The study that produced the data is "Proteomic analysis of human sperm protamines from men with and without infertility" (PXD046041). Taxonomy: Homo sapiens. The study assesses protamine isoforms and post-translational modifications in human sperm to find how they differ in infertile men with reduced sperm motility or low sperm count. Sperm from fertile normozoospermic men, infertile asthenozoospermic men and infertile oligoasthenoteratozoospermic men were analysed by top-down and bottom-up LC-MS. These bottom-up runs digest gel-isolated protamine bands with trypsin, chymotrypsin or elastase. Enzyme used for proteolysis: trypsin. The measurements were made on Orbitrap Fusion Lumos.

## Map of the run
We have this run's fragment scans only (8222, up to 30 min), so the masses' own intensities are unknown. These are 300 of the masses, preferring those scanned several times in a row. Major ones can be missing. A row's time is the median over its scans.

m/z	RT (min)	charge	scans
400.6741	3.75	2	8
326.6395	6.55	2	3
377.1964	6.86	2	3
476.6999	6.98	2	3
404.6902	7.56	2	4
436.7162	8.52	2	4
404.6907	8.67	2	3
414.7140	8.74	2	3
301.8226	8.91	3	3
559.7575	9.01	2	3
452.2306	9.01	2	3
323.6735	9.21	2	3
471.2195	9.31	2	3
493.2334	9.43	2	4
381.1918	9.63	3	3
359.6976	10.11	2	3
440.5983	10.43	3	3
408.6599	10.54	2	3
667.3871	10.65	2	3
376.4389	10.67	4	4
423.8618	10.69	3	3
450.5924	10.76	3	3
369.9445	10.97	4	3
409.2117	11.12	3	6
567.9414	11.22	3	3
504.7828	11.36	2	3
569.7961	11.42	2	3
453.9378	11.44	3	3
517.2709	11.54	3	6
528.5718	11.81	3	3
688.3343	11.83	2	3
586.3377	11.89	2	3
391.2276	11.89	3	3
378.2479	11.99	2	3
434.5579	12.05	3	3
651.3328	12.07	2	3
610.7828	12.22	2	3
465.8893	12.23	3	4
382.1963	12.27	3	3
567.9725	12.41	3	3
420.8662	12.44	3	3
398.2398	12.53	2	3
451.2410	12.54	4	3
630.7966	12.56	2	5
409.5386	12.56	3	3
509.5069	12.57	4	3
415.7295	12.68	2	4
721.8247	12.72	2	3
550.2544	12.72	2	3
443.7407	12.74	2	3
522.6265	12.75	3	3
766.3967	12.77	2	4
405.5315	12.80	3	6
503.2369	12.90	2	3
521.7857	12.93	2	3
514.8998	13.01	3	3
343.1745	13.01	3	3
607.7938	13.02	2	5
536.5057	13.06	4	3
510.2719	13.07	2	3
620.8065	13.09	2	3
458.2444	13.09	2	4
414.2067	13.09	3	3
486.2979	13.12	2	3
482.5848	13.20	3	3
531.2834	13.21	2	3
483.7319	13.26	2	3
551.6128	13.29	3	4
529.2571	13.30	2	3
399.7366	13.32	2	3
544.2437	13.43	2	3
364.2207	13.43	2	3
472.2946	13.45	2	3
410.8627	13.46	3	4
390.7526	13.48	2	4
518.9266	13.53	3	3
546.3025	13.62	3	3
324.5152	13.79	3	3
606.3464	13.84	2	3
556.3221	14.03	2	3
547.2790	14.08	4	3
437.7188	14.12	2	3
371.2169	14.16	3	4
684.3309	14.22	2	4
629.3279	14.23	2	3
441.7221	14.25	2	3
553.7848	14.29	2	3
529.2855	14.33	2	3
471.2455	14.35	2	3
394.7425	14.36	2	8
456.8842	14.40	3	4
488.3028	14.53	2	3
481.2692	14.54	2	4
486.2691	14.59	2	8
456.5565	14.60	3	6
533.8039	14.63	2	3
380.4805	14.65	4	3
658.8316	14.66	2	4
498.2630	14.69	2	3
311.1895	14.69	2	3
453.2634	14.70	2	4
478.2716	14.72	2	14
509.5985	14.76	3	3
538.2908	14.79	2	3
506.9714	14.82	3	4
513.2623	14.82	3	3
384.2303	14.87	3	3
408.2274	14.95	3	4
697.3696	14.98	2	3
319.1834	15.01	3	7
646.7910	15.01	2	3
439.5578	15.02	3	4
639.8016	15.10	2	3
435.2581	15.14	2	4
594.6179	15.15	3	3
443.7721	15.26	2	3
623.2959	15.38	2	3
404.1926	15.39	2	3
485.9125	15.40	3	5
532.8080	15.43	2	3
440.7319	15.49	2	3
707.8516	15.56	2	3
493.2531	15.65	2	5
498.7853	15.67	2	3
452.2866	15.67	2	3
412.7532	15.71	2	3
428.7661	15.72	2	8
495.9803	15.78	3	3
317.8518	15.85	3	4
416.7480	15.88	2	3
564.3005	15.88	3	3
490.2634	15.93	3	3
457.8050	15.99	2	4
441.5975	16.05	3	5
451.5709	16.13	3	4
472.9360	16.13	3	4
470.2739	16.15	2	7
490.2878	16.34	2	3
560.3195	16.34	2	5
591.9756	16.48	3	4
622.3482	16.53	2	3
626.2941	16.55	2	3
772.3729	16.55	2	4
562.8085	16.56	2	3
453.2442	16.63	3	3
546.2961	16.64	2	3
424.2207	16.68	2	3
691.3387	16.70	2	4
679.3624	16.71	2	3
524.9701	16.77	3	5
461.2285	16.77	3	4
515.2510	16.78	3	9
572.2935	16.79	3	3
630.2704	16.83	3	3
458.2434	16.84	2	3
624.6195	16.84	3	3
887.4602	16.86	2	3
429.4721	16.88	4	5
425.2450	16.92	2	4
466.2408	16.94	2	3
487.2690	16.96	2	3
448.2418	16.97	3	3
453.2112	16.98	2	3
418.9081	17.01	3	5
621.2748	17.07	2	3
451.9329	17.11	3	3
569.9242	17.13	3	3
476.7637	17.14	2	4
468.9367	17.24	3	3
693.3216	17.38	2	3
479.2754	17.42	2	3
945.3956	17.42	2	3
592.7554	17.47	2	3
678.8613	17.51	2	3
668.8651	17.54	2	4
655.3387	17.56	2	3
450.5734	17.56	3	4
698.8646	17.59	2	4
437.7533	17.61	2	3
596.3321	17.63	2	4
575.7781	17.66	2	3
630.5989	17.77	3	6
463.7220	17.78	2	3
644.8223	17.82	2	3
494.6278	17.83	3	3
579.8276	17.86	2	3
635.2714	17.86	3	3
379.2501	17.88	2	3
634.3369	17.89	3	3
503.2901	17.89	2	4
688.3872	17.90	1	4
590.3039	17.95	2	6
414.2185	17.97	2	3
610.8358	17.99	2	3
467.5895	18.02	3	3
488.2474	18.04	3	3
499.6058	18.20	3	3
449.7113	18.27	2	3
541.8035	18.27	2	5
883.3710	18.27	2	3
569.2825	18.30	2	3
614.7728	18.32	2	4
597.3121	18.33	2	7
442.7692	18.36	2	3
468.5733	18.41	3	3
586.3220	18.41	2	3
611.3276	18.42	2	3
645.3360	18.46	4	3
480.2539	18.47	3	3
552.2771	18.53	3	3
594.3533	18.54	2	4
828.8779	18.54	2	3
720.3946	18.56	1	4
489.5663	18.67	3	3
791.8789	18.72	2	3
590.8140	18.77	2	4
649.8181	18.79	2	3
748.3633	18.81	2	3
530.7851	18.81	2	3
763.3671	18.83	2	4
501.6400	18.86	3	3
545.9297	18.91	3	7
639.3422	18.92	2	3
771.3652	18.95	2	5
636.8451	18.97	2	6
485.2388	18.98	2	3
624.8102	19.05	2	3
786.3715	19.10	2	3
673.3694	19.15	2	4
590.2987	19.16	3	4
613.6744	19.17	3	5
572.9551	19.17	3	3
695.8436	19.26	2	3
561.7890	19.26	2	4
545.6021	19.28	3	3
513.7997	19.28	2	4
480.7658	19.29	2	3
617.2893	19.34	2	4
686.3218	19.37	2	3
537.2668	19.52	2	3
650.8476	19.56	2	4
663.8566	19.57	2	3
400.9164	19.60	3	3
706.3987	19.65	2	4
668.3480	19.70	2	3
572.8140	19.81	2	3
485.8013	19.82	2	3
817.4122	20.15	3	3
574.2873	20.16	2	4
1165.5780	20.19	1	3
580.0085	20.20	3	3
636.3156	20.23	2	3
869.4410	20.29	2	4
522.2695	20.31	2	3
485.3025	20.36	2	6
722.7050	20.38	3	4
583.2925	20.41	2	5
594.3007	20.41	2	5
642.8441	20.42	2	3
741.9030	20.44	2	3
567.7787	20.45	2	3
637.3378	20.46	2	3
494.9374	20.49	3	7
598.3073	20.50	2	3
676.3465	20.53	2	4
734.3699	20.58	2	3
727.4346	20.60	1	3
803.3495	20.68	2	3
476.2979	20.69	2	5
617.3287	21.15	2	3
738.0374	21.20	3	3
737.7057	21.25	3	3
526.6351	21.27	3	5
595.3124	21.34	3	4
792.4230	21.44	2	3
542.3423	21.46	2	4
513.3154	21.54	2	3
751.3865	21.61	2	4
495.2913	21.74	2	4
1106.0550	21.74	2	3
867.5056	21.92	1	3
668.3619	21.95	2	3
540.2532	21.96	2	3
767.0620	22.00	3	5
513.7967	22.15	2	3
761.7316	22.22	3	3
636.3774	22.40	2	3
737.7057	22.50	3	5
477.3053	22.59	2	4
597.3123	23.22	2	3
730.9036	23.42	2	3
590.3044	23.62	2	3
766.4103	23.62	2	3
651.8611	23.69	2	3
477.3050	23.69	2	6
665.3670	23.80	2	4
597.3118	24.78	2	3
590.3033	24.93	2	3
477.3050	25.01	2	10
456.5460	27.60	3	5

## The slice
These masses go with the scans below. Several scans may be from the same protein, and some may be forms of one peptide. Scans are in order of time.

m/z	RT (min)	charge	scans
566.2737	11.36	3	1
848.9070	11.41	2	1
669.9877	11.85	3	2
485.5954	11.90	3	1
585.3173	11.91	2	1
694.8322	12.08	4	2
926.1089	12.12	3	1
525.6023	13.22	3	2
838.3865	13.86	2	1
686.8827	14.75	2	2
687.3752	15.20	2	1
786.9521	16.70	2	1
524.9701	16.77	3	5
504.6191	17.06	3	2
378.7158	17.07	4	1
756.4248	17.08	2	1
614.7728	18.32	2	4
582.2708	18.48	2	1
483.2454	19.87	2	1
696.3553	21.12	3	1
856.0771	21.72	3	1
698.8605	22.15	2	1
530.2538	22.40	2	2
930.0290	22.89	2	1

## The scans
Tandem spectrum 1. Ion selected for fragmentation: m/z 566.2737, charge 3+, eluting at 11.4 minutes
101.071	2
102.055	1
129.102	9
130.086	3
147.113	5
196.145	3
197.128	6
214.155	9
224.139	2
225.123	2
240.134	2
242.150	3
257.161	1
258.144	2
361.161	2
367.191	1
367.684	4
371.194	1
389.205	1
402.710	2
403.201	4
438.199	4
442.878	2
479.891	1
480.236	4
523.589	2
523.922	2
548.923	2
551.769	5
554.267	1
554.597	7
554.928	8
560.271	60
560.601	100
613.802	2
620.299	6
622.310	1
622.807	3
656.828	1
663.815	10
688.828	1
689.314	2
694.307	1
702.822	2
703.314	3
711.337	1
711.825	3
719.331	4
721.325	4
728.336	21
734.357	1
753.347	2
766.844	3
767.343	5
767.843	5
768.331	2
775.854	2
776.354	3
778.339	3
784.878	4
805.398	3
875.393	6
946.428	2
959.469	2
ID: QLESHRAPGPSTC[+57.0215]Q[+0.9840]K
Assignment confidence: likely, 65%
What each peak is: {"a1": 101.07, "imm E": 102.06, "y1-18": 129.10, "y1-17": 130.09, "y1": 147.11, "a2": 214.16, "b2-18": 224.14, "b2-17": 225.12, "b2": 242.15, "y2-18": 258.14, "y6^2": 361.16, "b6-18^2": 367.19, "b6-17^2": 367.68, "b3": 371.19, "b7-18^2": 402.71, "b7-17^2": 403.20, "y8^2": 438.20, "y12^3": 442.88, "b9-17^2": 480.24, "y14^3": 523.59, "y14^3 iso1": 523.92, "y10^2": 551.77, "precursor-18^3": 560.27, "precursor-17^3": 560.60, "y11^2": 620.30, "b12-18^2": 622.31, "b12-17^2": 622.81, "y12^2": 663.82, "b13-17^2": 702.82, "y6-18": 703.31, "b13^2": 711.34, "y13-18^2": 719.33, "y6": 721.33, "y13^2": 728.34, "b6-17": 734.36, "b14-18^2": 766.84, "b14-17^2": 767.34, "b14-17^2 iso1": 767.84, "b14^2": 775.85, "b14^2 iso1": 776.35, "y7": 778.34, "y14^2": 784.88, "b7-17": 805.40, "y8": 875.39, "y9": 946.43, "b9-17": 959.47}

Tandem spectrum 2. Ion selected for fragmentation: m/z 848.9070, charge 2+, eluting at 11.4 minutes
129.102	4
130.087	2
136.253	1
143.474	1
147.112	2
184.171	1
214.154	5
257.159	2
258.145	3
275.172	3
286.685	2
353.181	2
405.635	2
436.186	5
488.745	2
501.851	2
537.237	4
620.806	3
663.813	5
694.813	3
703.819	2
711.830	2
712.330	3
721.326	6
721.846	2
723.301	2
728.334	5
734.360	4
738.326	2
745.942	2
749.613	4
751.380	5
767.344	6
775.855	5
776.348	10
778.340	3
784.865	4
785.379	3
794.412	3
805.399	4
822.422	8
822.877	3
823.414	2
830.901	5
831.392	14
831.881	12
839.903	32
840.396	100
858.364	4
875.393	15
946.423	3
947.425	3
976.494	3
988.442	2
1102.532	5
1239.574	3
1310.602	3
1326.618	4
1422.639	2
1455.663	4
ID: QLESHRAPGPSTC[+57.0215]Q[+0.9840]K
Assignment confidence: long shot, 35%
What each peak is: {"y1-18": 129.10, "y1-17": 130.09, "y1": 147.11, "a2": 214.15, "y2-18": 258.15, "b3-18": 353.18, "y3": 436.19, "b9^2": 488.75, "y4": 537.24, "y12^2": 663.81, "y6": 721.33, "y13^2": 728.33, "b6-17": 734.36, "b6": 751.38, "b14-17^2": 767.34, "b14^2": 775.86, "y7": 778.34, "y14^2": 784.87, "b7-17": 805.40, "b7": 822.42, "precursor-18^2": 839.90, "precursor-17^2": 840.40, "y8-17": 858.36, "y8": 875.39, "y9": 946.42, "y9 iso1": 947.43, "b9": 976.49, "y10": 1102.53, "y11": 1239.57, "y12": 1326.62, "y13": 1455.66}

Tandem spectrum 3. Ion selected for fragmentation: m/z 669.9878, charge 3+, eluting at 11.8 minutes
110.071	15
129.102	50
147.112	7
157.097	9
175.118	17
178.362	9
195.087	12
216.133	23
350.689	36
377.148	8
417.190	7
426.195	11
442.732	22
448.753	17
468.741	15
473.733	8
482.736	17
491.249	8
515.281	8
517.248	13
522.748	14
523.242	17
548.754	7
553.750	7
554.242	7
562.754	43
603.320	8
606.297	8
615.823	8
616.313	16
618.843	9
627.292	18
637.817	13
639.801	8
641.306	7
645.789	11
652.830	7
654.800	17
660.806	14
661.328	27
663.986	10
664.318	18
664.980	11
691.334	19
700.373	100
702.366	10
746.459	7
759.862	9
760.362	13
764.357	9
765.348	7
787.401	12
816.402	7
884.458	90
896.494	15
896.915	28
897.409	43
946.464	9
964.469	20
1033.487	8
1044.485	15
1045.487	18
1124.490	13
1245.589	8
ID: none found

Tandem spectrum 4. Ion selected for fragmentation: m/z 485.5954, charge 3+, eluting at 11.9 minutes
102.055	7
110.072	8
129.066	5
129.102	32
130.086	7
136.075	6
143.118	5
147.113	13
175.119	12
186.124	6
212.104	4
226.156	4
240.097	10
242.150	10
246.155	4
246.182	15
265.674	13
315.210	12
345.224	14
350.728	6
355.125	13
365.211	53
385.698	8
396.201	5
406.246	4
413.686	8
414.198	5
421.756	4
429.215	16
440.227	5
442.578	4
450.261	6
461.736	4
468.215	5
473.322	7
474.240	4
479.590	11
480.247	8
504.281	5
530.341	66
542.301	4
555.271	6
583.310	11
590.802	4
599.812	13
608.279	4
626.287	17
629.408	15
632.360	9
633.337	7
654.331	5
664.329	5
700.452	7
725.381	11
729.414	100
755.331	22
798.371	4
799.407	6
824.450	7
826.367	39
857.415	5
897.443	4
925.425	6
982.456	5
ID: ERQPDEAVGKVAR
Assignment confidence: near certain, 99%
What each peak is: {"a1": 102.06, "y1": 175.12, "y2": 246.16, "y5^2": 265.67, "y6^2": 315.21, "y3": 345.22, "y7^2": 350.73, "b3-18": 396.20, "y8-18^2": 406.25, "b7^2": 413.69, "y12^3": 442.58, "y4": 473.32, "precursor-18^3": 479.59, "y5": 530.34, "b5-18": 608.28, "b5": 626.29, "y6": 629.41, "y7": 700.45, "b6": 755.33, "a7": 798.37, "b7": 826.37, "a8": 897.44, "b8": 925.43, "b9": 982.46}

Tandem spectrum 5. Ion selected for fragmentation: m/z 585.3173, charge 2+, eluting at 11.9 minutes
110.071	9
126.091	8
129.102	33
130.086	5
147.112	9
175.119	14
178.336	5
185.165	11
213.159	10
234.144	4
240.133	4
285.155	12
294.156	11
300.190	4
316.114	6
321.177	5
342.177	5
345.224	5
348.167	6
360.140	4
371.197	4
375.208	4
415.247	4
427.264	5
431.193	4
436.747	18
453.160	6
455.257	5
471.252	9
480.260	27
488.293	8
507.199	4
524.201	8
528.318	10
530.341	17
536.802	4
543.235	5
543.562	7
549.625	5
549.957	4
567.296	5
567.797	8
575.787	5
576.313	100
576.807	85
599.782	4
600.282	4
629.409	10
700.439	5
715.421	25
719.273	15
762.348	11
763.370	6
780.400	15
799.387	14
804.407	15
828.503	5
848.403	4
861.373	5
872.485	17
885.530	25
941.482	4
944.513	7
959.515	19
Compared with scan 4, this peptide measures about 285.14 Da lighter. The peaks in common include scan 4's y1, y3, y5, y6 and y7.
ID: QPDEAVGKVAR
Assignment confidence: near certain, 99%
What each peak is: {"y1": 175.12, "int(DEA)": 316.11, "y3": 345.22, "y8^2": 415.25, "b4-17": 453.16, "b5-17": 524.20, "y5": 530.34, "precursor-18^2": 576.31, "precursor-17^2": 576.81, "y6": 629.41, "y7": 700.44, "y9": 944.51}

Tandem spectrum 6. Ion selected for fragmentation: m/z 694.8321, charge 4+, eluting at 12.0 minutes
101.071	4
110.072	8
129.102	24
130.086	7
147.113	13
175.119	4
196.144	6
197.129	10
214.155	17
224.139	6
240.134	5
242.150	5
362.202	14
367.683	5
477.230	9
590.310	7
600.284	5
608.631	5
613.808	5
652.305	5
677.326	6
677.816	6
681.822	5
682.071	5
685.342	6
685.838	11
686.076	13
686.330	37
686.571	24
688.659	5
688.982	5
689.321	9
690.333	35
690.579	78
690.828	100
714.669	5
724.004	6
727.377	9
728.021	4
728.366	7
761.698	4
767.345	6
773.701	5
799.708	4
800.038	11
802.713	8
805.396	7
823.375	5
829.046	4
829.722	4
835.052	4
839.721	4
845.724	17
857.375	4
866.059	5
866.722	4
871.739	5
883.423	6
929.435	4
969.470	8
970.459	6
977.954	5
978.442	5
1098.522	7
ID: QLESHRAPGPSTC[+57.0215]Q[+0.9840]KENQHLDSQK
Assignment confidence: likely, 80%
Could also be: QLESHRAPGPSTC[+57.0215]QKEN[+0.9840]QHLDSQK [long shot, 5%]
The site of the modification is ambiguous.
What each peak is, taking the likeliest candidate: {"a1": 101.07, "imm H": 110.07, "y1-18": 129.10, "y1-17": 130.09, "y1": 147.11, "a2": 214.16, "b2-18": 224.14, "b2": 242.15, "y3": 362.20, "b6-17^2": 367.68, "y4": 477.23, "y5": 590.31, "y10^2": 613.81, "y17^3": 652.31, "precursor-18^4": 690.33, "precursor-17^4": 690.58, "precursor-17^4 iso1": 690.83, "y6": 727.38, "y19^3": 728.02, "b14-17^2": 767.35, "y20^3": 773.70, "y21^3": 802.71, "b7-17": 805.40, "y22^3": 845.72, "y23^3": 883.42, "y16^2": 929.44, "y8": 969.47, "y17^2": 977.95, "y9": 1098.52}

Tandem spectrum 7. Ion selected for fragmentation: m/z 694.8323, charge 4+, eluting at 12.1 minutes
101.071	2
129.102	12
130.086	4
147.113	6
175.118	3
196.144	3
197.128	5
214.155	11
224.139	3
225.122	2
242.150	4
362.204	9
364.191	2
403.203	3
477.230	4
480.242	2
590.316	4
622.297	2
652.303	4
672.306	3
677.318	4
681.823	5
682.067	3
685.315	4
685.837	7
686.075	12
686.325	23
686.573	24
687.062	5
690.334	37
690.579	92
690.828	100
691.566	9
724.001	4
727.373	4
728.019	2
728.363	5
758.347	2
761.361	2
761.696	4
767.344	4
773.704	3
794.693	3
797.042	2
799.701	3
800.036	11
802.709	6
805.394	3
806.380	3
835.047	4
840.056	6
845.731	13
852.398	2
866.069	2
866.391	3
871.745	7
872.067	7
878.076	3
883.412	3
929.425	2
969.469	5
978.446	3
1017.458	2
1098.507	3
ID: QLESHRAPGPSTC[+57.0215]Q[+0.9840]KENQHLDSQK
Assignment confidence: likely, 80%
Could also be: QLESHRAPGPSTC[+57.0215]QKEN[+0.9840]QHLDSQK [long shot, 10%]; QLESHRAPGPSTC[+57.0215]QKENQ[+0.9840]HLDSQK [long shot, 5%]
The site of the modification is ambiguous.
What each peak is, taking the likeliest candidate: {"a1": 101.07, "y1-18": 129.10, "y1-17": 130.09, "y1": 147.11, "a2": 214.16, "b2-18": 224.14, "b2-17": 225.12, "b2": 242.15, "y3": 362.20, "y6^2": 364.19, "b7-17^2": 403.20, "y4": 477.23, "b9-17^2": 480.24, "y5": 590.32, "y17^3": 652.30, "precursor-18^4": 690.33, "precursor-17^4": 690.58, "precursor-17^4 iso1": 690.83, "y6": 727.37, "y19^3": 728.02, "y12^2": 758.35, "b14-17^2": 767.34, "y20^3": 773.70, "y21^3": 802.71, "b7-17": 805.39, "y22^3": 845.73, "y23^3": 883.41, "y16^2": 929.43, "y8": 969.47, "y9": 1098.51}

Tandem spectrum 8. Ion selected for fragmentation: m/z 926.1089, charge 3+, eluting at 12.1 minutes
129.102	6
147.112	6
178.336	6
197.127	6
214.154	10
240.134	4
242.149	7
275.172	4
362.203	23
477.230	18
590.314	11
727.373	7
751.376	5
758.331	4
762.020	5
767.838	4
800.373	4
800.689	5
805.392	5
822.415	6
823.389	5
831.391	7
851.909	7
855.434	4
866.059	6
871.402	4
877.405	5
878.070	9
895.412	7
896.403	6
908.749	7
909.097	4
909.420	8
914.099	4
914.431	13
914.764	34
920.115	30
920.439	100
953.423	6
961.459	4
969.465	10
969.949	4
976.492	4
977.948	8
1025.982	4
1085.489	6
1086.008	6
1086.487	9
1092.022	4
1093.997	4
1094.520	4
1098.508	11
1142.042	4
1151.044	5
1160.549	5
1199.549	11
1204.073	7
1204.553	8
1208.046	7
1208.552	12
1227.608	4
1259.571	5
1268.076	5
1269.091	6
ID: QLESHRAPGPSTC[+57.0215]Q[+0.9840]KENQHLDSQK
Assignment confidence: likely, 80%
Could also be: QLESHRAPGPSTC[+57.0215]QKEN[+0.9840]QHLDSQK [long shot, 10%]
The site of the modification is ambiguous.
What each peak is, taking the likeliest candidate: {"y1-18": 129.10, "y1": 147.11, "a2": 214.15, "b2": 242.15, "y2": 275.17, "y3": 362.20, "y4": 477.23, "y5": 590.31, "y6": 727.37, "b6": 751.38, "b7-17": 805.39, "b7": 822.42, "b15-17^2": 831.39, "y7": 855.43, "b16-18^2": 895.41, "precursor-18^3": 920.12, "precursor-17^3": 920.44, "b17^2": 961.46, "y8": 969.47, "b9": 976.49, "y17^2": 977.95, "b19-17^2": 1085.49, "b19^2": 1094.00, "y9": 1098.51, "b20-17^2": 1142.04, "y20-18^2": 1151.04, "b21-17^2": 1199.55, "b21^2": 1208.05, "b21^2 iso1": 1208.55, "y22-17^2": 1259.57, "y22^2": 1268.08}

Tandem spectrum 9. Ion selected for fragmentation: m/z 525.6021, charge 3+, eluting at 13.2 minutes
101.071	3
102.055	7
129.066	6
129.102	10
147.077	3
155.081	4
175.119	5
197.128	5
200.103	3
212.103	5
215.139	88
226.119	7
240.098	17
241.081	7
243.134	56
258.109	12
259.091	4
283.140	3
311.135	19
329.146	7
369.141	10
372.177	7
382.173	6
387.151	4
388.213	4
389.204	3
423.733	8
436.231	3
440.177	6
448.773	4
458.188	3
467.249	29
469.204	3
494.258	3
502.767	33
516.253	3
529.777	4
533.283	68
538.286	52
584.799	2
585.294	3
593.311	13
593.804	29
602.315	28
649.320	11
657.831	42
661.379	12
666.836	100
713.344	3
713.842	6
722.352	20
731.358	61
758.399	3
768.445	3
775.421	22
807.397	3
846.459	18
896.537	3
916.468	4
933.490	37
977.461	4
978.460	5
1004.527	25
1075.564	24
ID: LEEQAASANKPNFR
Assignment confidence: near certain, 99%
What each peak is: {"imm Q": 101.07, "imm E": 102.06, "y1": 175.12, "int(QA)": 200.10, "int(PN)": 212.10, "a2": 215.14, "int(EQ-18)": 240.10, "int(EE-18)": 241.08, "b2": 243.13, "int(EQ)": 258.11, "int(EE)": 259.09, "int(EQA-18)": 311.14, "int(EQA)": 329.15, "int(EEQ-18)": 369.14, "b3": 372.18, "int(EEQ)": 387.15, "y6^2": 388.21, "y7^2": 423.73, "y3": 436.23, "int(EEQA)": 458.19, "y8^2": 467.25, "y9-17^2": 494.26, "y9^2": 502.77, "y4-17": 516.25, "y10-17^2": 529.78, "y4": 533.28, "y10^2": 538.29, "y11-18^2": 593.31, "y11-17^2": 593.80, "y11^2": 602.32, "y12-18^2": 657.83, "y5": 661.38, "y12^2": 666.84, "y13-18^2": 722.35, "y13^2": 731.36, "y6-17": 758.40, "y6": 775.42, "y7": 846.46, "y8-17": 916.47, "y8": 933.49, "y9": 1004.53, "y10": 1075.56}

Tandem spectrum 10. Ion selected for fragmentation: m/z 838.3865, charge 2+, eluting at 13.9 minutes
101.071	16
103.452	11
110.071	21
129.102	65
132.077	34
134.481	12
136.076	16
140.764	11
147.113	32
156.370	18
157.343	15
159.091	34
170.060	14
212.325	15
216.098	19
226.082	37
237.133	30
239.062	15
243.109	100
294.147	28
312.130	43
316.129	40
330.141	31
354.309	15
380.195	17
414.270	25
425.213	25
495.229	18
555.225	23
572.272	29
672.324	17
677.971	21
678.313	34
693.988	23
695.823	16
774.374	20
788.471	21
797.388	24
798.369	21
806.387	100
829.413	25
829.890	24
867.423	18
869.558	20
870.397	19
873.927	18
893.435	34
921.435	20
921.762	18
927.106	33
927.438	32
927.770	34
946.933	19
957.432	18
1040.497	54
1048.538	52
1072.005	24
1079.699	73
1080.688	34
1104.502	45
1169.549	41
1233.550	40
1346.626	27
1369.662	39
ID: NQSLEFSTM[+15.9949]KAEM[+15.9949]K
Assignment confidence: near certain, 99%
What each peak is: {"imm Q": 101.07, "y1-18": 129.10, "y1": 147.11, "b2-17": 226.08, "b2": 243.11, "y2": 294.15, "b3-18": 312.13, "b3": 330.14, "b4-18": 425.21, "b5": 572.27, "precursor-64^2": 806.39, "y7": 870.40, "y8-64": 893.44, "y8": 957.43, "y9": 1104.50, "y10-64": 1169.55, "y10": 1233.55, "y11": 1346.63, "y12-64": 1369.66}

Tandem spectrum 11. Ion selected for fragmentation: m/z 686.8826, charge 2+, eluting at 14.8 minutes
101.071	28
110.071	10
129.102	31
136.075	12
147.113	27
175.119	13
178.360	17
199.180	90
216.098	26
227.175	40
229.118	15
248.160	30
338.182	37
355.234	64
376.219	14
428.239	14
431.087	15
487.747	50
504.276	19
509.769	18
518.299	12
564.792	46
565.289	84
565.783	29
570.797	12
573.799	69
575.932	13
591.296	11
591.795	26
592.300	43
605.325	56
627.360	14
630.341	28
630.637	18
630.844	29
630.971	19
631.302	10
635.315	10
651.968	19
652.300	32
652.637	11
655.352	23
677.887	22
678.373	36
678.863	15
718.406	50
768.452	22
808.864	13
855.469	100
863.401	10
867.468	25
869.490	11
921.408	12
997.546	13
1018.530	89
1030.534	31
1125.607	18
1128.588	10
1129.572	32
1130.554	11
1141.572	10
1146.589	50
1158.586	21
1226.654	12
ID: LIQYHLTQQTK
Assignment confidence: near certain, 99%
What each peak is: {"imm Q": 101.07, "imm H": 110.07, "y1-18": 129.10, "imm Y": 136.08, "y1": 147.11, "a2": 199.18, "b2": 227.18, "y2": 248.16, "b3": 355.23, "y3": 376.22, "y7^2": 428.24, "y4": 504.28, "y8^2": 509.77, "b4": 518.30, "y9-18^2": 564.79, "y9-17^2": 565.29, "y9^2": 573.80, "y5": 605.33, "a5": 627.36, "y10^2": 630.34, "y10^2 iso1": 630.84, "b5": 655.35, "precursor-17^2": 678.37, "y6": 718.41, "y7": 855.47, "b7": 869.49, "b8": 997.55, "y8": 1018.53, "b9": 1125.61, "y9-18": 1128.59, "y9-17": 1129.57, "y9": 1146.59, "b10": 1226.65}

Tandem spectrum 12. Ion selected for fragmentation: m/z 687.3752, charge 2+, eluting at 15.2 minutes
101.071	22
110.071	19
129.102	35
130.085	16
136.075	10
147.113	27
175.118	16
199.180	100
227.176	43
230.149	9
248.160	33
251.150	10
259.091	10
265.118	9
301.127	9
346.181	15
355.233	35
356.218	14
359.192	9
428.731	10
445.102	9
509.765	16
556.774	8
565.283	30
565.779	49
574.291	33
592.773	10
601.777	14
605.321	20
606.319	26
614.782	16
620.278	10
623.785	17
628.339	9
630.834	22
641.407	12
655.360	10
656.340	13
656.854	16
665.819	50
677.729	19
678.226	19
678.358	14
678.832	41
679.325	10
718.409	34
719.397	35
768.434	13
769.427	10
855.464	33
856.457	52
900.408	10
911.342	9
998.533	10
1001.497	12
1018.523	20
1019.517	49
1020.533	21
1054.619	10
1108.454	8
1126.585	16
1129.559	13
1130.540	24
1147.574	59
Compared with scan 11, this peptide measures about 0.99 Da heavier. The peaks in common include scan 11's b2, b3, b5, y1 and y2. Moved by the same mass: scan 11's b8 to 998.53, b9 to 1126.59, y5 to 606.32, y6 to 719.40, y7 to 856.46.
ID: LIQYHLTQ[+0.9840]QTK
Assignment confidence: likely, 65%
Could also be: LIQYHLTQQ[+0.9840]TK [long shot, 10%]; LIQ[+0.9840]YHLTQQTK [long shot, 5%]
The site of the modification is ambiguous.
What each peak is, taking the likeliest candidate: {"imm Q": 101.07, "imm H": 110.07, "y1-18": 129.10, "y1-17": 130.09, "imm Y": 136.08, "y1": 147.11, "a2": 199.18, "b2": 227.18, "y2-18": 230.15, "y2": 248.16, "int(HL)": 251.15, "b3": 355.23, "y3-17": 359.19, "y7^2": 428.73, "y9-18^2": 565.28, "y9-17^2": 565.78, "y9^2": 574.29, "b10-18^2": 605.32, "y5": 606.32, "y10^2": 630.83, "b5": 655.36, "precursor-18^2": 678.36, "y6": 719.40, "b6": 768.43, "y7": 856.46, "b8": 998.53, "y8-18": 1001.50, "y8": 1019.52, "b9": 1126.59, "y9-18": 1129.56, "y9-17": 1130.54, "y9": 1147.57}

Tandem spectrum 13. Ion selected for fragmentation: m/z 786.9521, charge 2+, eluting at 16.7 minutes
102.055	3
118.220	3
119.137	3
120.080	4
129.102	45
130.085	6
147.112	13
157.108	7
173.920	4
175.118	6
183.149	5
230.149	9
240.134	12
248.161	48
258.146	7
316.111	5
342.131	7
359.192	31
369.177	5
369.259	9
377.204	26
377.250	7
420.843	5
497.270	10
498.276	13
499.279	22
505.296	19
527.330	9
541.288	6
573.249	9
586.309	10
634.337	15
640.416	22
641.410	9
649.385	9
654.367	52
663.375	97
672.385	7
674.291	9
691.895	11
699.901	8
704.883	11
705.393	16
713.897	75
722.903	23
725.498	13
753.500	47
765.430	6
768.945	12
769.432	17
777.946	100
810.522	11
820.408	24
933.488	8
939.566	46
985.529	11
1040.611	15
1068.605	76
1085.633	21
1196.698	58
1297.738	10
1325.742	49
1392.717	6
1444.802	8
ID: RLVSALIGEEKETK
Assignment confidence: near certain, 99%
What each peak is: {"imm E": 102.06, "y1-18": 129.10, "y1-17": 130.09, "y1": 147.11, "y2-18": 230.15, "int(EK-18)": 240.13, "y2": 248.16, "int(EK)": 258.15, "y3-18": 359.19, "b3": 369.26, "y3": 377.20, "b7^2": 377.25, "y4": 505.30, "b5": 527.33, "y5": 634.34, "b6": 640.42, "b12-18^2": 654.37, "b12^2": 663.38, "y13-18^2": 699.90, "b13-18^2": 704.88, "b13-17^2": 705.39, "b13^2": 713.90, "a7": 725.50, "b7": 753.50, "precursor-18^2": 777.95, "b8": 810.52, "y7": 820.41, "y8": 933.49, "b9": 939.57, "a10": 1040.61, "b10": 1068.61, "b11": 1196.70, "b12": 1325.74}

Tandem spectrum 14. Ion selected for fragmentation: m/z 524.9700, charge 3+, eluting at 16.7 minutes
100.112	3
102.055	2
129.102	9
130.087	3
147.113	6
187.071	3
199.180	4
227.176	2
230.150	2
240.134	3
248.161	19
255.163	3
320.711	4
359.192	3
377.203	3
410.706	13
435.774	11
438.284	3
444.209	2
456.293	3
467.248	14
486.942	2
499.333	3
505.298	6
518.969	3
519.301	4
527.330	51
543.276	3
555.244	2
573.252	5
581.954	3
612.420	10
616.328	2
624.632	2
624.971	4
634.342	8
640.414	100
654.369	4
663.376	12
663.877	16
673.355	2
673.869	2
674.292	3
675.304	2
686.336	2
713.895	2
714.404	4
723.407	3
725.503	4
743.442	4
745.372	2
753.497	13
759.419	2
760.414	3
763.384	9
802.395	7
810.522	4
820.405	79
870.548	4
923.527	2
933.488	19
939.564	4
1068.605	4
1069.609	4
The same neutral mass as scan 13, in a different charge state and at about the same time. The peaks in common include that scan's b13^2, y1, y2, y3, y4, y5, y7 and y8.
ID: RLVSALIGEEKETK
Assignment confidence: near certain, 99%
What each peak is: {"imm E": 102.06, "y1-18": 129.10, "y1-17": 130.09, "y1": 147.11, "int(GE)": 187.07, "int(LI-28)": 199.18, "int(LI)": 227.18, "y2-18": 230.15, "y2": 248.16, "b5-18^2": 255.16, "b6^2": 320.71, "y3-18": 359.19, "y3": 377.20, "y7^2": 410.71, "b4-18": 438.28, "int(GEEK)": 444.21, "b4": 456.29, "y8^2": 467.25, "a5": 499.33, "y4": 505.30, "precursor-18^3": 518.97, "precursor-18^3 iso1": 519.30, "b5": 527.33, "a6": 612.42, "y5-18": 616.33, "y5": 634.34, "b6": 640.41, "b12-18^2": 654.37, "b12^2": 663.38, "b12^2 iso1": 663.88, "b13^2": 713.90, "a7": 725.50, "y6-18": 745.37, "b7": 753.50, "y6": 763.38, "y7-18": 802.40, "b8": 810.52, "y7": 820.41, "y8": 933.49, "b9": 939.56, "b10": 1068.61, "b10 iso1": 1069.61}

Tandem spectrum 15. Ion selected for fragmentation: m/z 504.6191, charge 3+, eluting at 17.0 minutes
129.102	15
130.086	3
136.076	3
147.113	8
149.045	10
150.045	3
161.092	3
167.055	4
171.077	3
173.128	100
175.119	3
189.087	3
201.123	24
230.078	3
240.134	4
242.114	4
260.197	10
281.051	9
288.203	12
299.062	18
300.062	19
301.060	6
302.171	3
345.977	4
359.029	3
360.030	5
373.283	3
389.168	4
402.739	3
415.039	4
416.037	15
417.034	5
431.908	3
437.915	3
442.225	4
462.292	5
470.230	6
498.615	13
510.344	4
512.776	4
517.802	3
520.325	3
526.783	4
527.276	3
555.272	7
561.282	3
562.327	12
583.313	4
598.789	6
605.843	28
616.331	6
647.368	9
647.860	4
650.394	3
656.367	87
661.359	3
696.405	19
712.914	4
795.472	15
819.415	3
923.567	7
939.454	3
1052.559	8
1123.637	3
ID: SLTSAEKVGEHILK
Assignment confidence: near certain, 99%
What each peak is: {"y1-18": 129.10, "y1-17": 130.09, "y1": 147.11, "int(TS-28)": 161.09, "int(TS-18)": 171.08, "a2": 173.13, "int(TS)": 189.09, "b2": 201.12, "y2": 260.20, "b3": 302.17, "y3": 373.28, "int(TSAE)": 389.17, "y12^3": 437.92, "b5-18": 442.23, "y8^2": 462.29, "precursor-18^3": 498.62, "y4": 510.34, "y9-18^2": 517.80, "b11-18^2": 561.28, "y10^2": 562.33, "y11^2": 605.84, "y12-18^2": 647.37, "y12-17^2": 647.86, "y12^2": 656.37, "y6": 696.41, "y13^2": 712.91, "y7": 795.47, "y8": 923.57, "y10": 1123.64}

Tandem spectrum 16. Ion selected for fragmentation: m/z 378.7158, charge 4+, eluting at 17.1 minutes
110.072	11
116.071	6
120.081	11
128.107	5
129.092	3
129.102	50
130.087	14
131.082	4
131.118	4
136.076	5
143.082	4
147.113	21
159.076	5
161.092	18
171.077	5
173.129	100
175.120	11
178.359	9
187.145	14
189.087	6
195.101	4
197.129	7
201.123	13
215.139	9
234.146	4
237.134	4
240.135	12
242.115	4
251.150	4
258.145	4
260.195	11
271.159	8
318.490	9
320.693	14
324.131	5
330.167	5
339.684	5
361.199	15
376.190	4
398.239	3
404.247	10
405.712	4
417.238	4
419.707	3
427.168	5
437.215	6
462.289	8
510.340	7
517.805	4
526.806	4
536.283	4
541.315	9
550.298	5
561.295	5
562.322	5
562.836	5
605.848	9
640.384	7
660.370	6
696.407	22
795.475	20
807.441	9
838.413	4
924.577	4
Same neutral mass as scan 15, in a different charge state and at about the same time. Shared peaks include scan 15's y1, y2, y4, y6, y7, y8^2, y10^2 and y11^2.
ID: SLTSAEKVGEHILK
Assignment confidence: near certain, 99%
What each peak is: {"imm H": 110.07, "y1-18": 129.10, "y1-17": 130.09, "int(SA-28)": 131.08, "y1": 147.11, "int(SA)": 159.08, "int(TS-28)": 161.09, "int(TS-18)": 171.08, "a2": 173.13, "y3^2": 187.15, "int(TS)": 189.09, "int(LT-18)": 197.13, "b2": 201.12, "int(LT)": 215.14, "int(EK-18)": 240.14, "int(HI)": 251.15, "int(EK)": 258.15, "y2": 260.20, "int(GEH)": 324.13, "y7^2": 398.24, "int(GEHI)": 437.22, "y8^2": 462.29, "y4": 510.34, "y9-18^2": 517.81, "y9^2": 526.81, "y10^2": 562.32, "y11^2": 605.85, "y6": 696.41, "y7": 795.48}

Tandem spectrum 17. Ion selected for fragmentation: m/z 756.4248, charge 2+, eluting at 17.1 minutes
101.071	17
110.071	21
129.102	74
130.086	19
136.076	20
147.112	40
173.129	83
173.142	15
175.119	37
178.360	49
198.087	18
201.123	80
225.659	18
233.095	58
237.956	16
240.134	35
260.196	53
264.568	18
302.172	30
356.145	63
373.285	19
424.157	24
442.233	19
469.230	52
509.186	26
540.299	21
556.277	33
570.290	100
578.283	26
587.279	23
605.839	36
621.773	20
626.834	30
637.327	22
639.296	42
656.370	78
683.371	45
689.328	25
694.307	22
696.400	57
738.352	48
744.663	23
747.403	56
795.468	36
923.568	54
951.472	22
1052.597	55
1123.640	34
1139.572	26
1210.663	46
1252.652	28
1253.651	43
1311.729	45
Same neutral mass as scan 15, in a different charge state and at about the same time. Shared peaks include that scan's y2, y3, y6, y7, y8, y10, y11^2 and y12^2.
ID: SLTSAEKVGEHILK
Assignment confidence: near certain, 99%
What each peak is: {"imm H": 110.07, "y1-18": 129.10, "y1-17": 130.09, "y1": 147.11, "a2": 173.13, "b2": 201.12, "y2": 260.20, "b3": 302.17, "y3": 373.29, "b5-18": 442.23, "b11^2": 570.29, "y11^2": 605.84, "b12^2": 626.83, "y12^2": 656.37, "b13^2": 683.37, "y6": 696.40, "y7": 795.47, "y8": 923.57, "y9": 1052.60, "y10": 1123.64, "b11": 1139.57, "y11": 1210.66, "b12": 1252.65, "b12 iso1": 1253.65, "y12": 1311.73}

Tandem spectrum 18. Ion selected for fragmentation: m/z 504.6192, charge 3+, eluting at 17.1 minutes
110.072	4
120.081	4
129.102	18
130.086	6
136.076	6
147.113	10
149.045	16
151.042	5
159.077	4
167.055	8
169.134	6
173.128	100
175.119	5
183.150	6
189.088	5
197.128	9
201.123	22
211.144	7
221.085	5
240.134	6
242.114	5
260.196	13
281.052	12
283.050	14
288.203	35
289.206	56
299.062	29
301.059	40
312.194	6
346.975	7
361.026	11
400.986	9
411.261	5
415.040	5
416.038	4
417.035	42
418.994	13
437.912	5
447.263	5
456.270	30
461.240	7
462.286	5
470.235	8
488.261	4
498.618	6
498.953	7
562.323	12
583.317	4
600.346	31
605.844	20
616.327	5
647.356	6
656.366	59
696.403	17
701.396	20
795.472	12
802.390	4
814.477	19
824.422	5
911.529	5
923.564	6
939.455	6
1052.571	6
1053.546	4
The same precursor as scan 15 and at about the same time. Recurring here: scan 15's y6, y7, y8, y8^2, y10^2, y11^2, y12^2 and y12^3.
ID: SLTSAEKVGEHILK
Assignment confidence: near certain, 99%
What each peak is: {"imm H": 110.07, "y1-18": 129.10, "y1-17": 130.09, "y1": 147.11, "a2": 173.13, "b2": 201.12, "y2": 260.20, "y12^3": 437.91, "y8^2": 462.29, "precursor-18^3": 498.62, "precursor-18^3 iso1": 498.95, "y10^2": 562.32, "y11^2": 605.84, "y12-18^2": 647.36, "y12^2": 656.37, "y6": 696.40, "y7": 795.47, "y8": 923.56}

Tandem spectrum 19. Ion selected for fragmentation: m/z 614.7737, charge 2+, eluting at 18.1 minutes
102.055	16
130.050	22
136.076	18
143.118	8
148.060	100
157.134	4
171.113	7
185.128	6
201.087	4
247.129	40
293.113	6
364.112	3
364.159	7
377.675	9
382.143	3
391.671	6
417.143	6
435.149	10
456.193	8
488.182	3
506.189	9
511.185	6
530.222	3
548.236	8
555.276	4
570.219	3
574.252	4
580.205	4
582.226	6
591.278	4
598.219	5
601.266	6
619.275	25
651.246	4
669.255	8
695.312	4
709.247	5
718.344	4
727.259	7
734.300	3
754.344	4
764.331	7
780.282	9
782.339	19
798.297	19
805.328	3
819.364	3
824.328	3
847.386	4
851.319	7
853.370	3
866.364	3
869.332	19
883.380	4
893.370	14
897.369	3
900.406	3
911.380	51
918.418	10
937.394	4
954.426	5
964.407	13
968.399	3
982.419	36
ID: IASEM[+15.9949]AYEAVE
Assignment confidence: near certain, 99%
What each peak is: {"imm E": 102.06, "y1-18": 130.05, "imm Y": 136.08, "int(AV-28)": 143.12, "y1": 148.06, "a2": 157.13, "int(AV)": 171.11, "b2": 185.13, "int(EA)": 201.09, "y2": 247.13, "int(YE)": 293.11, "int(M[+15.9949]AY)": 382.14, "int(EM[+15.9949]AY)": 511.19, "b5": 548.24, "b6-64": 555.28, "a6": 591.28, "b6-18": 601.27, "b6": 619.28, "b7-64": 718.34, "a7": 754.34, "b7-18": 764.33, "b7": 782.34, "b8-64": 847.39, "b8-18": 893.37, "b8": 911.38, "b9-64": 918.42, "a9": 954.43, "b9-18": 964.41, "b9": 982.42}

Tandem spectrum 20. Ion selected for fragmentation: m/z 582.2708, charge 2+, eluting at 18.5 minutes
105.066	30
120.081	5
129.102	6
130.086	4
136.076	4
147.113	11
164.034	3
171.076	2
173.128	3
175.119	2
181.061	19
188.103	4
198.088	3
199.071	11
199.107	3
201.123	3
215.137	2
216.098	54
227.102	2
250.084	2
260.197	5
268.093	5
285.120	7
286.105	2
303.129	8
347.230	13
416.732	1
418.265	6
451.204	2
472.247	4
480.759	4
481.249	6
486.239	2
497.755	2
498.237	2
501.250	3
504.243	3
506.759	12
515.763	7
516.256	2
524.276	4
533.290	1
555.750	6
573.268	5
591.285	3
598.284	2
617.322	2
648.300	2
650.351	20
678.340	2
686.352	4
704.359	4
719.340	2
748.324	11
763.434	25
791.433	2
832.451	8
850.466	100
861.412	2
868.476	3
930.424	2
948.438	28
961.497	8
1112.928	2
ID: SQSLS[+79.9663]YASLK
Assignment confidence: near certain, 99%
What each peak is: {"y1-18": 129.10, "y1-17": 130.09, "imm Y": 136.08, "y1": 147.11, "int(SL-28)": 173.13, "a2": 188.10, "b2-18": 198.09, "b2-17": 199.07, "int(SL)": 201.12, "b2": 216.10, "y2": 260.20, "b3-18": 285.12, "b3-17": 286.11, "b3": 303.13, "y3": 347.23, "y4": 418.27, "precursor-18^2": 573.27, "b6-98": 648.30, "y6-98": 650.35, "b7-98": 719.34, "y6": 748.32, "y7-98": 763.43, "y8-98": 850.47, "y7": 861.41, "y8-18": 930.42, "y8": 948.44}

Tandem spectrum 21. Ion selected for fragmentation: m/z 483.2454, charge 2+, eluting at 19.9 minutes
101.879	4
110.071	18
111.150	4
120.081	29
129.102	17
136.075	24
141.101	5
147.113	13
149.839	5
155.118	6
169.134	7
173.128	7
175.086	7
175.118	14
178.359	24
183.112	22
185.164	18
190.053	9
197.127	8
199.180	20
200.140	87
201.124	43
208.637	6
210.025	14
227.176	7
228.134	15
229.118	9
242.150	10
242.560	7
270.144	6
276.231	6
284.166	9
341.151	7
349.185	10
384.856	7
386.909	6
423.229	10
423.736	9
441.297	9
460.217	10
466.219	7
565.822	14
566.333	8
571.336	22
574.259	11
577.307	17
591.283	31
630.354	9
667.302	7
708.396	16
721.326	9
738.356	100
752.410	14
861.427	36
ID: NLFNQW[+15.9949]K
Assignment confidence: very likely, 90%
What each peak is: {"imm F": 120.08, "y1-18": 129.10, "y1": 147.11, "a2": 200.14, "b2": 228.13, "y2": 349.19, "y3-17": 460.22, "y4-17": 574.26, "y4": 591.28, "y5-17": 721.33, "y5": 738.36}

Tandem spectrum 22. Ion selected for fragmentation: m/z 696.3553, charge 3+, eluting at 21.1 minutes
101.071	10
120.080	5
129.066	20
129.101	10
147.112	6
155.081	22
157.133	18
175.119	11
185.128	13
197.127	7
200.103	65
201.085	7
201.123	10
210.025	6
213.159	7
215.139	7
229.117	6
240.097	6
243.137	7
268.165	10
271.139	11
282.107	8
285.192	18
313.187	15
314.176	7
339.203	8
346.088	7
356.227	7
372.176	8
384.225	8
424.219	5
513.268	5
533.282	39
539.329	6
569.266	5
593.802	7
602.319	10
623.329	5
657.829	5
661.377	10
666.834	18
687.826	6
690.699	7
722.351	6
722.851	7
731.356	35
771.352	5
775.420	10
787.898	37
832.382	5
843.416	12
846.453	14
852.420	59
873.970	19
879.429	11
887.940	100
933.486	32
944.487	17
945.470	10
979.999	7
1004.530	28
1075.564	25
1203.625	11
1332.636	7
Against scan 9, this peptide measures about 512.26 Da heavier. The peaks in common include that scan's y6, y7, y8, y9, y10, y11^2, y12^2 and y13^2.
ID: GAALAELEEQAASANKPNFR
Assignment confidence: near certain, 99%
What each peak is: {"a2": 101.07, "imm F": 120.08, "b2": 129.07, "int(AL-28)": 157.13, "y1": 175.12, "int(AL)": 185.13, "b3": 200.10, "int(AE)": 201.09, "int(QAA)": 271.14, "a4": 285.19, "b4": 313.19, "a5": 356.23, "int(ELE)": 372.18, "b5": 384.23, "b6": 513.27, "y4": 533.28, "y11-17^2": 593.80, "y11^2": 602.32, "y12-18^2": 657.83, "y5": 661.38, "y12^2": 666.83, "y13-18^2": 722.35, "y13-17^2": 722.85, "y13^2": 731.36, "y6": 775.42, "y14^2": 787.90, "y15-18^2": 843.42, "y7": 846.45, "y15^2": 852.42, "y16-17^2": 879.43, "y16^2": 887.94, "y8": 933.49, "y17^2": 944.49, "y18^2": 980.00, "y9": 1004.53, "y10": 1075.56, "y11": 1203.63}

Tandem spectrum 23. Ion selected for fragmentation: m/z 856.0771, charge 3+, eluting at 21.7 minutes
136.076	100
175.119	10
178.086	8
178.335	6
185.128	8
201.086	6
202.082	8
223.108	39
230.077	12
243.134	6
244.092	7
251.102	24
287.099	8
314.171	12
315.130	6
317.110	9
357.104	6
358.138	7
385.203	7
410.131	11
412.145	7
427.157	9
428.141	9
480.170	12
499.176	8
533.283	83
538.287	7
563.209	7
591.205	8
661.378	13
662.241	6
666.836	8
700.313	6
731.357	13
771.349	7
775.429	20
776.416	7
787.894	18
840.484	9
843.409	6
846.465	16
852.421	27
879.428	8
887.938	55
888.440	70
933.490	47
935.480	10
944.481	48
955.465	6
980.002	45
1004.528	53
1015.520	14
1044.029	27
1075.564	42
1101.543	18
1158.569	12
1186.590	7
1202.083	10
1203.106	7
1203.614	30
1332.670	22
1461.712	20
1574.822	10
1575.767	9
Compared with scan 22, this peptide measures about 479.17 Da heavier. Shared peaks include scan 22's y11, y12^2, y13^2, y14^2, y15^2, y16^2, y17^2 and y18^2.
ID: YSNDGAALAELEEQAASANKPNFR
Assignment confidence: near certain, 99%
What each peak is: {"imm Y": 136.08, "y1": 175.12, "int(AL)": 185.13, "int(AE)": 201.09, "int(SN)": 202.08, "a2": 223.11, "int(ND)": 230.08, "int(EL)": 243.13, "int(DGA)": 244.09, "b2": 251.10, "int(NDG)": 287.10, "int(LAE)": 314.17, "int(DGAA)": 315.13, "int(SND)": 317.11, "int(NDGA)": 358.14, "b4": 480.17, "y4": 533.28, "y10^2": 538.29, "b6-17": 591.21, "y5": 661.38, "b7-17": 662.24, "y12^2": 666.84, "y13^2": 731.36, "y6": 775.43, "y14^2": 787.89, "y15-18^2": 843.41, "y7": 846.47, "y15^2": 852.42, "y16-17^2": 879.43, "y16^2": 887.94, "y16^2 iso1": 888.44, "y8": 933.49, "y17-18^2": 935.48, "y17^2": 944.48, "y18^2": 980.00, "y9": 1004.53, "y19^2": 1015.52, "y20^2": 1044.03, "y10": 1075.56, "y21^2": 1101.54, "y22^2": 1158.57, "y11-17": 1186.59, "y23^2": 1202.08, "y11": 1203.61, "y12": 1332.67, "y13": 1461.71}

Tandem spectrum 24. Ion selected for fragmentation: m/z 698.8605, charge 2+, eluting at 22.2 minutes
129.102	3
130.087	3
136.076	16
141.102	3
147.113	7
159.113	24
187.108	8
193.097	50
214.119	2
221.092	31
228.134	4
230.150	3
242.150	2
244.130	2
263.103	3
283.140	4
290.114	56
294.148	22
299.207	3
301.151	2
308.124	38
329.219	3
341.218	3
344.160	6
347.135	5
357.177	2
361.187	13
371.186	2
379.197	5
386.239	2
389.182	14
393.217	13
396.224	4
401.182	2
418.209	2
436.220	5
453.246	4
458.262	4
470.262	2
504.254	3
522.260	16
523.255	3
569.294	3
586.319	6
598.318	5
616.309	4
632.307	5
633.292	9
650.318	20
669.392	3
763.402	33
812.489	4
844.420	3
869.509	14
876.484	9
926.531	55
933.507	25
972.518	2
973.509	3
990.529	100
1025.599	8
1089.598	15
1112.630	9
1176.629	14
ID: GYSVGGLLQEVM[+15.9949]K
Assignment confidence: near certain, 99%
What each peak is: {"y1-18": 129.10, "y1-17": 130.09, "imm Y": 136.08, "y1": 147.11, "int(SV-28)": 159.11, "int(SV)": 187.11, "a2": 193.10, "int(VGG)": 214.12, "b2": 221.09, "int(GGL)": 228.13, "y2-64": 230.15, "int(LQ)": 242.15, "int(SVG)": 244.13, "b3-18": 290.11, "y2": 294.15, "int(SVGG)": 301.15, "b3": 308.12, "y3-64": 329.22, "int(GGLL)": 341.22, "int(QEV)": 357.18, "b4-18": 389.18, "y3": 393.22, "y4-64": 458.26, "int(LQEV)": 470.26, "y4": 522.26, "y5-64": 586.32, "b7-18": 616.31, "y5-18": 632.31, "y5-17": 633.29, "y5": 650.32, "y6": 763.40, "y7-64": 812.49, "y8-64": 869.51, "y7": 876.48, "y9-64": 926.53, "y8": 933.51, "y9-18": 972.52, "y9-17": 973.51, "y9": 990.53, "y10-64": 1025.60, "y10": 1089.60, "y11-64": 1112.63, "y11": 1176.63}

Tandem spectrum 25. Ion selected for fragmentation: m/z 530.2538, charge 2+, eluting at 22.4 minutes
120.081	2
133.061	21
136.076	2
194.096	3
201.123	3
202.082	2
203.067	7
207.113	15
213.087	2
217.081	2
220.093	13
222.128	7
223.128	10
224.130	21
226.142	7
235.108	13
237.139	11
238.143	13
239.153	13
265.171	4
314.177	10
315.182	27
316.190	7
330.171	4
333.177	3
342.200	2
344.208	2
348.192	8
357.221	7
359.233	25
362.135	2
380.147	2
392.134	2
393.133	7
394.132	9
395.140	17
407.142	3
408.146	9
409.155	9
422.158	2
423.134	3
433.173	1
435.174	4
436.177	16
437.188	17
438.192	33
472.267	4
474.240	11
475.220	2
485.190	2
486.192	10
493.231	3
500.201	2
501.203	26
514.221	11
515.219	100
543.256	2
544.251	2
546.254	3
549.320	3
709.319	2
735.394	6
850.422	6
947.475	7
ID: SFLYSELSN
Assignment confidence: likely, 75%
What each peak is: {"imm F": 120.08, "y1": 133.06, "imm Y": 136.08, "y2-18": 202.08, "y2-17": 203.07, "a2": 207.11, "y2": 220.09, "b2": 235.11, "y3": 333.18, "b3": 348.19, "b6-18": 709.32}

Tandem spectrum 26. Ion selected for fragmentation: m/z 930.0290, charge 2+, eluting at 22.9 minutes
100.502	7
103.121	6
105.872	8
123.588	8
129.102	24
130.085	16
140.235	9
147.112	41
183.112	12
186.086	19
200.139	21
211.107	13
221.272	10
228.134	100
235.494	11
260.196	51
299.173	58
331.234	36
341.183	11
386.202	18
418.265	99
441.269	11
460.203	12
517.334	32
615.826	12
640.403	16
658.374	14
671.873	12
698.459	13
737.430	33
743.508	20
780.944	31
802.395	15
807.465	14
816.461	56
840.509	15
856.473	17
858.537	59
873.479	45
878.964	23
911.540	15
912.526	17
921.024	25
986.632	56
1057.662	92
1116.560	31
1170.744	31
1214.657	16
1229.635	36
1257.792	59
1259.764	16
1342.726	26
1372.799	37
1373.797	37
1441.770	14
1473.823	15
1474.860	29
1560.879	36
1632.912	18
ID: INASTDSLAKDLIVSALK
Assignment confidence: near certain, 99%
What each peak is: {"y1-18": 129.10, "y1-17": 130.09, "y1": 147.11, "int(NA)": 186.09, "a2": 200.14, "b2-17": 211.11, "b2": 228.13, "y2": 260.20, "b3": 299.17, "y3": 331.23, "b4": 386.20, "y4": 418.27, "int(DLIV)": 441.27, "y5": 517.33, "b13^2": 671.87, "y14^2": 737.43, "y7": 743.51, "y15^2": 780.94, "b8": 802.40, "y16-18^2": 807.47, "y16^2": 816.46, "y8-18": 840.51, "y8": 858.54, "y17^2": 873.48, "precursor-18^2": 921.02, "y9": 986.63, "y10": 1057.66, "b11": 1116.56, "y11": 1170.74, "b12": 1229.64, "y12": 1257.79, "b13": 1342.73, "y13": 1372.80, "y13 iso1": 1373.80, "b14": 1441.77, "y15": 1560.88}

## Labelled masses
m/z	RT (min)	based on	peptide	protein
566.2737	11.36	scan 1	QLESHRAPGPSTC[+57.0215]Q[+0.9840]K (uncertain)	AKAP4, if the peptide is right
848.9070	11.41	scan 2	QLESHRAPGPSTC[+57.0215]Q[+0.9840]K (only a guess)	AKAP4, if the peptide is right
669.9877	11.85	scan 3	not assigned	-
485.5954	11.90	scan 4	ERQPDEAVGKVAR	AKAP4
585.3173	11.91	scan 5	QPDEAVGKVAR	AKAP4
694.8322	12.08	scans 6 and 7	QLESHRAPGPSTC[+57.0215]Q[+0.9840]KENQHLDSQK (site uncertain)	AKAP4
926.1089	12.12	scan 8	QLESHRAPGPSTC[+57.0215]Q[+0.9840]KENQHLDSQK (site uncertain)	AKAP4
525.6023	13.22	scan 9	LEEQAASANKPNFR	AKAP4
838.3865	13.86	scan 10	NQSLEFSTM[+15.9949]KAEM[+15.9949]K	AKAP4
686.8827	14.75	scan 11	LIQYHLTQQTK	AKAP4
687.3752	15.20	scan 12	LIQYHLTQ[+0.9840]QTK (site uncertain)	AKAP4
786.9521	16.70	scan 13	RLVSALIGEEKETK	AKAP4
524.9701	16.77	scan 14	RLVSALIGEEKETK	AKAP4
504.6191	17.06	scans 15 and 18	SLTSAEKVGEHILK	AKAP4
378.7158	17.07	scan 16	SLTSAEKVGEHILK	AKAP4
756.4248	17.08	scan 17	SLTSAEKVGEHILK	AKAP4
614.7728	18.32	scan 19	IASEM[+15.9949]AYEAVE	AKAP4
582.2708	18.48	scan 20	SQSLS[+79.9663]YASLK	AKAP4
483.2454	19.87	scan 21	NLFNQW[+15.9949]K	AKAP4
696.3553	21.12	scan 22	GAALAELEEQAASANKPNFR	AKAP4
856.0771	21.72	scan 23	YSNDGAALAELEEQAASANKPNFR	AKAP4
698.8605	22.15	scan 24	GYSVGGLLQEVM[+15.9949]K	AKAP4
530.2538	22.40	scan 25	SFLYSELSN (uncertain)	AKAP4, if the peptide is right
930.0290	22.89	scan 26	INASTDSLAKDLIVSALK	AKAP4

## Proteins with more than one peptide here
- Scans 4, 5, 6, 7, 8, 9, 10, 11, 12, 13, 14, 15, 16, 17, 18, 19, 20, 21, 22, 23, 24 and 26: 15 peptides of A-kinase anchor protein 4 (AKAP4, Q5JQC9). These scans cover residues 270-280, 410-416, 429-452, 462-475, 489-502, 533-561, 600-623, 714-737, 815-827 and 831-843 of its 854 residues. Scans 1, 2 and 25 may belong here too.